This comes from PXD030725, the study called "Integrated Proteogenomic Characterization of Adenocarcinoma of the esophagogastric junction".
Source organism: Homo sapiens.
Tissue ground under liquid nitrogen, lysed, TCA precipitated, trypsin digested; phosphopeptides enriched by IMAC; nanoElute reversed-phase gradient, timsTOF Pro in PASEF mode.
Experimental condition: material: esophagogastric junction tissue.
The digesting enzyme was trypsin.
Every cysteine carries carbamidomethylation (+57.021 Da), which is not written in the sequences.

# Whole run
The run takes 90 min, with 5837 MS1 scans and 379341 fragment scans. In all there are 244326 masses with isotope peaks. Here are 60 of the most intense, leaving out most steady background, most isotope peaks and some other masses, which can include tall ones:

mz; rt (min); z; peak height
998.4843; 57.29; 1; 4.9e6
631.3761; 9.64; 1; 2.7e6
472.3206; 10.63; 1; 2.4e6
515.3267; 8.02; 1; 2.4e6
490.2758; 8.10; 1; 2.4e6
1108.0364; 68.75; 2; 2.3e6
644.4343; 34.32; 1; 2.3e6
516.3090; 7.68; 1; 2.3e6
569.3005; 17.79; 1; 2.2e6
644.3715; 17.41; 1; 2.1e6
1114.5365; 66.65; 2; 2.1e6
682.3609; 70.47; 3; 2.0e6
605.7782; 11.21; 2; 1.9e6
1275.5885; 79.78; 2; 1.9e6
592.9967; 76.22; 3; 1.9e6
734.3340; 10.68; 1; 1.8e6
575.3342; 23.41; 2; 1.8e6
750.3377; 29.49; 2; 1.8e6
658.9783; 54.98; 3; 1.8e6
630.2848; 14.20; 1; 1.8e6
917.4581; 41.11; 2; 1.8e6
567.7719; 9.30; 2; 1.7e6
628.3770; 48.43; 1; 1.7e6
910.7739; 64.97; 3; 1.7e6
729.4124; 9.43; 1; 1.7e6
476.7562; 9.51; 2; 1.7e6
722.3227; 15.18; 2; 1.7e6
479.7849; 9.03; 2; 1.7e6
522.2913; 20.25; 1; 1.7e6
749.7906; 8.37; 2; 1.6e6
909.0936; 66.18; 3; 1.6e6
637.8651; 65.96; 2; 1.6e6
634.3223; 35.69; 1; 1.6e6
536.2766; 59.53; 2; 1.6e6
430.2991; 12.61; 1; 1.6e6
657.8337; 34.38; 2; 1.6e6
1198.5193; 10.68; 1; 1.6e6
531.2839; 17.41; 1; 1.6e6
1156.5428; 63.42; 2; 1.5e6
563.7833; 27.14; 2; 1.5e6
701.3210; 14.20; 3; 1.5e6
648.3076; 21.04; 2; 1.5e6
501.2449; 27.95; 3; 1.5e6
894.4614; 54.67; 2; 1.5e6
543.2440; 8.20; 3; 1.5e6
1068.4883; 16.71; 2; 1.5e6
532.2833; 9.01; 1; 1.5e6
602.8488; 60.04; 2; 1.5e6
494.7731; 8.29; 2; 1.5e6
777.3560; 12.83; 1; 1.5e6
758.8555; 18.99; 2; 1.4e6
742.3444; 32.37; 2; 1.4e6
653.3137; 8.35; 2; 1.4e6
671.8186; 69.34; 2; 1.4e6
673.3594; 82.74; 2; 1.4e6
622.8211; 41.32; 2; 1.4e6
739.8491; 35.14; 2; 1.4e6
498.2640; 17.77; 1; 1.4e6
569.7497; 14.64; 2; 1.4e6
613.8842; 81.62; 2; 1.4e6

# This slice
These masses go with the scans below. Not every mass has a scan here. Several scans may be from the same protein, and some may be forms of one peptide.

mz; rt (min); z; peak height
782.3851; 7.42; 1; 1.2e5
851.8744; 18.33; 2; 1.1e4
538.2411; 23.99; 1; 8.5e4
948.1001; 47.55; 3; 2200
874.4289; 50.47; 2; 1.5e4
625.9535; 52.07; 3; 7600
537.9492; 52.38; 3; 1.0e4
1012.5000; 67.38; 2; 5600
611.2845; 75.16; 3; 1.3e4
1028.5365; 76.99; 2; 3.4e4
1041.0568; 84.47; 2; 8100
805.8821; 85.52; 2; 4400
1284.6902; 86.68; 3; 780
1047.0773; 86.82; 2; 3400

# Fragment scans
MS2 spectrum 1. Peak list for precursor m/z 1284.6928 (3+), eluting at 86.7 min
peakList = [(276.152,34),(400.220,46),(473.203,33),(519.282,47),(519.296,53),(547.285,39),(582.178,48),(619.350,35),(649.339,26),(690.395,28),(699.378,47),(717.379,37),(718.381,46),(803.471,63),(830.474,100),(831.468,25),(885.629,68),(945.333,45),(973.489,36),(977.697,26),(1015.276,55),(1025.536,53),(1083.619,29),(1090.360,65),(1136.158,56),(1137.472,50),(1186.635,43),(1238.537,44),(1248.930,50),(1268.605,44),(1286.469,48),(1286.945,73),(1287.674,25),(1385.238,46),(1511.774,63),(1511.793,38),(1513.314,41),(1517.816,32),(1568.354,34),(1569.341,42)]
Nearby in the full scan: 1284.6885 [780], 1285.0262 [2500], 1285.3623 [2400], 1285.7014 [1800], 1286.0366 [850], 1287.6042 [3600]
Identified fragments: 276.152 [y2], 1385.238 [y25(2+)], 1511.793 [y28(2+)], 1568.354 [y29(2+)], 400.220 [b5], 547.285 [b6], 717.379 [b8], 830.474 [b9], 1083.619 [b12], 1517.816 [b16], 699.378 [b8-18]
Proposed sequence: ALGTGFGIIPVGGTYLIQSVPAELNMDHTVVLQLAEK
Reliability: about even
Other possibilities: n/a
Source protein: Vacuolar-sorting protein SNF8 (SNF8, Q96H20), if the peptide is right

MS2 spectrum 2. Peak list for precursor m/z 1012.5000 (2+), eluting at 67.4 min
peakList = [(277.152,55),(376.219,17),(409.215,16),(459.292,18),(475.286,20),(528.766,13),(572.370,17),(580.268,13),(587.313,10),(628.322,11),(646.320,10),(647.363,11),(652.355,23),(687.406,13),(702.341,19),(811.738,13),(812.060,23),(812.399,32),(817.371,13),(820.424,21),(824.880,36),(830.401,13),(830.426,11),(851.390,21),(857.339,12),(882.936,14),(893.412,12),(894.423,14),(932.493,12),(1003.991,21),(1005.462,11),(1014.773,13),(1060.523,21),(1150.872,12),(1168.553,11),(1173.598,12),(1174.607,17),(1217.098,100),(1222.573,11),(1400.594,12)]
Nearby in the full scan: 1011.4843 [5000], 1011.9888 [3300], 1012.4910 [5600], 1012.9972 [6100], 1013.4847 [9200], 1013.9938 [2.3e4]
Identified fragments: 459.292 [y4], 572.370 [y5], 687.406 [y6], 1060.523 [y9], 1173.598 [y10], 587.313 [y10(2+)], 824.880 [y14(2+)], 277.152 [b2], 376.219 [b3], 475.286 [b4], 851.390 [b7], 1222.573 [b10], 1003.991 [prec-17(2+)]
Proposed sequence: LYVVDTCLEEDDLQALK
Reliability: almost certain
Other possibilities: n/a
Source protein: Protein transport protein Sec23B (SEC23B, Q15437)

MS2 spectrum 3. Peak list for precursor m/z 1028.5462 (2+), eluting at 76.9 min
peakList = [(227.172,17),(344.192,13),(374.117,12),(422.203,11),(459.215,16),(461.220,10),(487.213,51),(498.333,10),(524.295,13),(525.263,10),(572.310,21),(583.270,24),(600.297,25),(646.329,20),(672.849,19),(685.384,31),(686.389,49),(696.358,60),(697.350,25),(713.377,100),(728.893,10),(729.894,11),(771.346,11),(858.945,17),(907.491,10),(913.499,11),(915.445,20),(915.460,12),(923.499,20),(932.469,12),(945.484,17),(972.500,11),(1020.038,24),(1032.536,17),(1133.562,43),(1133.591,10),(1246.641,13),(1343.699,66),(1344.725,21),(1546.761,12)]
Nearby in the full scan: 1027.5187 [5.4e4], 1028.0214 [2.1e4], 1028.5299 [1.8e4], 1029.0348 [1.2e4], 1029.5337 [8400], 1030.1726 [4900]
Identified fragments: 646.329 [y6], 945.484 [y9], 1133.562 [y11], 1246.641 [y12], 1343.699 [y13], 728.893 [y14(2+)], 915.460 [y18(2+)], 227.172 [b2], 600.297 [b6], 713.377 [b7], 923.499 [b9], 525.263 [b5-18], 583.270 [b6-17], 696.358 [b7-17], 685.384 [a7], 1020.038 [prec-17(2+)]
Proposed sequence: ILNN[+0.9840]SGLPITSAIDLEDAAK
Reliability: about even
Other possibilities: ILN[+0.9840]NSGLPITSAIDLEDAAK - about even
Source protein: Succinate--CoA ligase [GDP-forming] subunit beta, mitochondrial (SUCLG2, Q96I99)

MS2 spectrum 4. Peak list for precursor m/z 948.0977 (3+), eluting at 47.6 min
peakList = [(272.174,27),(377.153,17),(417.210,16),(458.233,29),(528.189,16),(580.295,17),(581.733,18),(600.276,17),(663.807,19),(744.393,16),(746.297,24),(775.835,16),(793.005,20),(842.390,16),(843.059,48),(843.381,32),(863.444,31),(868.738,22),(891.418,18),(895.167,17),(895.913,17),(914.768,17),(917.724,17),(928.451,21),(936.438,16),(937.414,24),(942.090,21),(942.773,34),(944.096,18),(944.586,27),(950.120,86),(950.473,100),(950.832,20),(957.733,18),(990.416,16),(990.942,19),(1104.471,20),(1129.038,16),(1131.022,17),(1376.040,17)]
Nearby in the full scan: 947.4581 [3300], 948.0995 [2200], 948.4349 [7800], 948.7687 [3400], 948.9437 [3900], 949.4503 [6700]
Identified fragments: 863.444 [y8], 377.153 [b3], 990.416 [b16(2+)], 942.090 [prec-18(3+)]
Proposed sequence: [-17.0265]-QQHEMCLNHSNQFTQLGNITETTK
Reliability: about even
Other possibilities: n/a
Source protein: Coiled-coil and C2 domain-containing protein 1A (CC2D1A, Q6P1N0), if the peptide is right

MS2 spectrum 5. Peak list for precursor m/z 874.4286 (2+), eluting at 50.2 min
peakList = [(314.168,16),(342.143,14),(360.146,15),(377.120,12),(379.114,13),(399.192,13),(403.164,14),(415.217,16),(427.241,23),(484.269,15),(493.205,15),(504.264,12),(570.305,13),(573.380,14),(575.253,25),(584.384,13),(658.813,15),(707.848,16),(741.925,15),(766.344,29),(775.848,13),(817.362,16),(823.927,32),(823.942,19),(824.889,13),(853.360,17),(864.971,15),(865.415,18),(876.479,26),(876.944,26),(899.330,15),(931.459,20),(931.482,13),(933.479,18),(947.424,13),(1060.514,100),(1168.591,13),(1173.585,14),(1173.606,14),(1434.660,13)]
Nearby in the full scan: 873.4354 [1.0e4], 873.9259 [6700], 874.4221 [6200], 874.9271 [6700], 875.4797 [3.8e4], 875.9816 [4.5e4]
Relative to scan 2, the neutral mass is about 276.14 Da lighter. The peaks in common include that scan's y9, y10 and y14(2+). Moved by the same mass: scan 2's b7 to 575.253 (b5 here).
Identified fragments: 931.482 [y8], 1060.514 [y9], 1173.606 [y10], 1434.660 [y12], 824.889 [y14(2+)], 314.168 [b3], 415.217 [b4], 575.253 [b5], 817.362 [b7], 658.813 [y11-17(2+)], 766.344 [y13-18(2+)], 865.415 [prec-18(2+)], 403.164 [int. CLE]
Proposed sequence: VVDTCLEEDDLQALK
Reliability: more likely than not
Other possibilities: n/a
Source protein: Protein transport protein Sec23B (SEC23B, Q15437), if the peptide is right

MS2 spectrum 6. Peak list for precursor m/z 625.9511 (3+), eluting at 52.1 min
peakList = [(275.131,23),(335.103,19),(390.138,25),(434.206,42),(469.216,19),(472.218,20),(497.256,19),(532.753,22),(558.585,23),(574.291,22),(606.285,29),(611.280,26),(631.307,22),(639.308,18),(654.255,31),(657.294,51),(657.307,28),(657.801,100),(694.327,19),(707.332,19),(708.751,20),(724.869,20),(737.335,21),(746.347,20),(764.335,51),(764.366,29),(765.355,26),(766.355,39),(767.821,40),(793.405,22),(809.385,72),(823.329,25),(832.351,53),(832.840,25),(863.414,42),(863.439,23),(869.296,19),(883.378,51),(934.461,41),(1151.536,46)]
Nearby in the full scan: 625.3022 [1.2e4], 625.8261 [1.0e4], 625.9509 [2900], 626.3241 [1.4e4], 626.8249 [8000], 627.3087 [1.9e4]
Identified fragments: no assignments
Proposed sequence: unidentified

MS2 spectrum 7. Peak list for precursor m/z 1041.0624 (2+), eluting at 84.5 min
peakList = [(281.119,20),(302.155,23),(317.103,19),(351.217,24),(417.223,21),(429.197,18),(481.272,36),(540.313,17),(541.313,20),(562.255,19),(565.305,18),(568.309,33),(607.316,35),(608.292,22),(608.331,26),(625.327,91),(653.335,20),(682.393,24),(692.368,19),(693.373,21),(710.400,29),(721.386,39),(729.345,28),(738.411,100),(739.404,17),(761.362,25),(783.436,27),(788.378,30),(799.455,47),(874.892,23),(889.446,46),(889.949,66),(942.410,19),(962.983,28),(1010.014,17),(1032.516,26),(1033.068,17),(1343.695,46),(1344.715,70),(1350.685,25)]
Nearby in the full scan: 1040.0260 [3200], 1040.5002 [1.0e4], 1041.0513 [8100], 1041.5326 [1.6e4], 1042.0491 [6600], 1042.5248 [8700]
Identified fragments: 761.362 [y7], 1032.516 [y10], 1343.695 [y13], 481.272 [b4], 568.309 [b5], 625.327 [b6], 738.411 [b7], 962.983 [y19-17(2+)], 607.316 [b6-18], 608.292 [b6-17], 721.386 [b7-17], 540.313 [a5], 429.197 [int. LEDA]
Proposed sequence: [+26.0157]-ILNNSGLPITSAIDLEDAAK
Reliability: about even
Other possibilities: n/a
Source protein: Succinate--CoA ligase [GDP-forming] subunit beta, mitochondrial (SUCLG2, Q96I99), if the peptide is right

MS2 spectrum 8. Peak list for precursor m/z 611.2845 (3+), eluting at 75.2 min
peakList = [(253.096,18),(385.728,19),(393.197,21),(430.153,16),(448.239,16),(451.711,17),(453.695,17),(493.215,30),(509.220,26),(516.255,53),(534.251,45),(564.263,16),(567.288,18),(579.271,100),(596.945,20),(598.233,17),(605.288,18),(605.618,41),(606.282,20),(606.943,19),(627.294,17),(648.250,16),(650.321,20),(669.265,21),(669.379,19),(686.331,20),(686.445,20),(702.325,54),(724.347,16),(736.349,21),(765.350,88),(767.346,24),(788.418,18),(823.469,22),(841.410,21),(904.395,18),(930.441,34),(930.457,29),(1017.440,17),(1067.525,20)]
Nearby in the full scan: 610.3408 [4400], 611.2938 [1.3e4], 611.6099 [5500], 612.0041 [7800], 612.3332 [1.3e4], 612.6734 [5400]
Identified fragments: 448.239 [y3], 579.271 [y4], 765.350 [y5], 451.711 [y6(2+)], 1017.440 [y7], 509.220 [y7(2+)], 516.255 [b4], 702.325 [b5], 930.441 [b7], 1067.525 [b8], 534.251 [b8(2+)], 627.294 [b9(2+)], 605.288 [prec-18(3+)], 605.618 [prec-17(3+)]
Proposed sequence: RFPDWLDHWMLCR
Reliability: almost certain
Other possibilities: n/a
Source protein: Metalloreductase STEAP4 (STEAP4, Q687X5)

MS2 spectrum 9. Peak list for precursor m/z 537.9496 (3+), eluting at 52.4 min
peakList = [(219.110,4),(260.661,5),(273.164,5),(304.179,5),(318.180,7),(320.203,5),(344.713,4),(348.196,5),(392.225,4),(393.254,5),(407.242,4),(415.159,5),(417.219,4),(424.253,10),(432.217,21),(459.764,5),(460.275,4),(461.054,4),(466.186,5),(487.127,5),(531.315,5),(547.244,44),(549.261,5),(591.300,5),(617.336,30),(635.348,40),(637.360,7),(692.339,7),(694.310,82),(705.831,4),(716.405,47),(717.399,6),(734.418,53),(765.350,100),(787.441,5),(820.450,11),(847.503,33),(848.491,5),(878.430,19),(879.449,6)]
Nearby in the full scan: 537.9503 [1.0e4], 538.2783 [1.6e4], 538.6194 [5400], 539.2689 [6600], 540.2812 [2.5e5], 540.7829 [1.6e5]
Identified fragments: 432.217 [y3], 547.244 [y4], 694.310 [y5], 765.350 [y6], 878.430 [y7], 348.196 [b3], 635.348 [b6], 318.180 [b6(2+)], 734.418 [b7], 847.503 [b8], 424.253 [b8(2+)], 417.219 [b4-18], 617.336 [b6-18], 716.405 [b7-18], 320.203 [a3], 219.110 [int. AF]
Proposed sequence: PLHSLSVLAFDQER
Reliability: highly likely
Other possibilities: n/a
Source protein: Coiled-coil and C2 domain-containing protein 1A (CC2D1A, Q6P1N0)

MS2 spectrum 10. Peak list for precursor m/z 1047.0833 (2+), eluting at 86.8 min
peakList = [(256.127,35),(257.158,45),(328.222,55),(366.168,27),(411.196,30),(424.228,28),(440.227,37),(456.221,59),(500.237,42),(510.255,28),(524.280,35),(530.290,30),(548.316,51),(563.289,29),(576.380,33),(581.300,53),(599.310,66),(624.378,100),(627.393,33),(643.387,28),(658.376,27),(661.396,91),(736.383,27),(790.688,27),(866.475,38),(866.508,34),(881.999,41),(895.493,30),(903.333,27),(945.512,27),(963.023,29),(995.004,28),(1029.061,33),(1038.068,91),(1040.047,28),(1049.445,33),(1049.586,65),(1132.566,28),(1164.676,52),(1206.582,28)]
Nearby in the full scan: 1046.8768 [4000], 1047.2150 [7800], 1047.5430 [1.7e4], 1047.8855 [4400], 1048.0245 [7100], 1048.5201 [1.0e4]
Identified fragments: 945.512 [y9], 1206.582 [y11], 548.316 [b5], 661.396 [b6], 530.290 [b5-18], 643.387 [b6-18], 1038.068 [prec-18(2+)], 328.222 [int. LTL], 411.196 [int. TAHT]
Proposed sequence: LGYLTLILCTAHTLVYGGK
Reliability: about even
Other possibilities: n/a
Source protein: Metalloreductase STEAP4 (STEAP4, Q687X5), if the peptide is right

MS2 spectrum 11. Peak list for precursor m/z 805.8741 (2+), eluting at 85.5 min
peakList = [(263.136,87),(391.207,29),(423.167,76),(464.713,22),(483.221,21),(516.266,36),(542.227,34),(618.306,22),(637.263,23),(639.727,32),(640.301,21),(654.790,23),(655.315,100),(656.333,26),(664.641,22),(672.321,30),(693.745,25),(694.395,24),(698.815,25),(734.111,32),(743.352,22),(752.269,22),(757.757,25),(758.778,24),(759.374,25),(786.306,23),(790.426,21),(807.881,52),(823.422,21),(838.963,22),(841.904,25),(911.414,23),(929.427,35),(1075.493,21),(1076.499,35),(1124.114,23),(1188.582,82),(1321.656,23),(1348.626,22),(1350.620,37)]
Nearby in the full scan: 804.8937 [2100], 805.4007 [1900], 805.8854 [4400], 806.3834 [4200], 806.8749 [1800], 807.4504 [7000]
Identified fragments: 263.136 [y2], 423.167 [y3], 542.227 [b4], 655.315 [b5], 464.713 [b7(2+)], 1075.493 [b8], 1188.582 [b9], 1348.626 [b10], 911.414 [b7-17]
Proposed sequence: HFQEISWFLCPF
Reliability: almost certain
Other possibilities: n/a
Source protein: Ribosomal protein uL30-like (RPL7L1, Q6DKI1)

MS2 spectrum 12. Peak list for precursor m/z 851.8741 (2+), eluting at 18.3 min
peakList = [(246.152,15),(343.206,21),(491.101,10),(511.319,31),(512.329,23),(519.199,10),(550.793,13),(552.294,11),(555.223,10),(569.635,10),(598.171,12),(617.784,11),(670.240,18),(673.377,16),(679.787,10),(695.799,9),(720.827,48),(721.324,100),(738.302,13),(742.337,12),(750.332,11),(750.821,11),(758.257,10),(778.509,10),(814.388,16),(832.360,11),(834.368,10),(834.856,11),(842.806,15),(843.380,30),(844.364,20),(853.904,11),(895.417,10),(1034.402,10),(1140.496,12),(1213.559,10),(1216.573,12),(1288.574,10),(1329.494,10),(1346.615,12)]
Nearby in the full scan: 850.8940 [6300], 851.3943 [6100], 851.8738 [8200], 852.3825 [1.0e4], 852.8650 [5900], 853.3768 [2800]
Identified fragments: 246.152 [y2], 343.206 [y3], 720.827 [y13(2+)]
Proposed sequence: FDPMGQQTCSAHPAR
Reliability: about even
Other possibilities: n/a
Source protein: H/ACA ribonucleoprotein complex subunit 3 (NOP10, Q9NPE3), if the peptide is right

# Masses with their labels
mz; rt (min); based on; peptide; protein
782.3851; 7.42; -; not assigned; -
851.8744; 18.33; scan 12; FDPMGQQTCSAHPAR (uncertain); NOP10, if the peptide is right
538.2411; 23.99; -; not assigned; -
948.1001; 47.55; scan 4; [-17.0265]-QQHEMCLNHSNQFTQLGNITETTK (uncertain); CC2D1A, if the peptide is right
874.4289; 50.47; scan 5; VVDTCLEEDDLQALK (uncertain); SEC23B, if the peptide is right
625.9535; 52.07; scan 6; not assigned; -
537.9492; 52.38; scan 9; PLHSLSVLAFDQER; CC2D1A
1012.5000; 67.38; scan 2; LYVVDTCLEEDDLQALK; SEC23B
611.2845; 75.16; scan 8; RFPDWLDHWMLCR; STEAP4
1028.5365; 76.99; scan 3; ILNN[+0.9840]SGLPITSAIDLEDAAK (site uncertain); SUCLG2
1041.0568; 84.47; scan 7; [+26.0157]-ILNNSGLPITSAIDLEDAAK (only a guess); SUCLG2, if the peptide is right
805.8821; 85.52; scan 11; HFQEISWFLCPF; RPL7L1
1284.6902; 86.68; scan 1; ALGTGFGIIPVGGTYLIQSVPAELNMDHTVVLQLAEK (uncertain); SNF8, if the peptide is right
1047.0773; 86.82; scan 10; LGYLTLILCTAHTLVYGGK (uncertain); STEAP4, if the peptide is right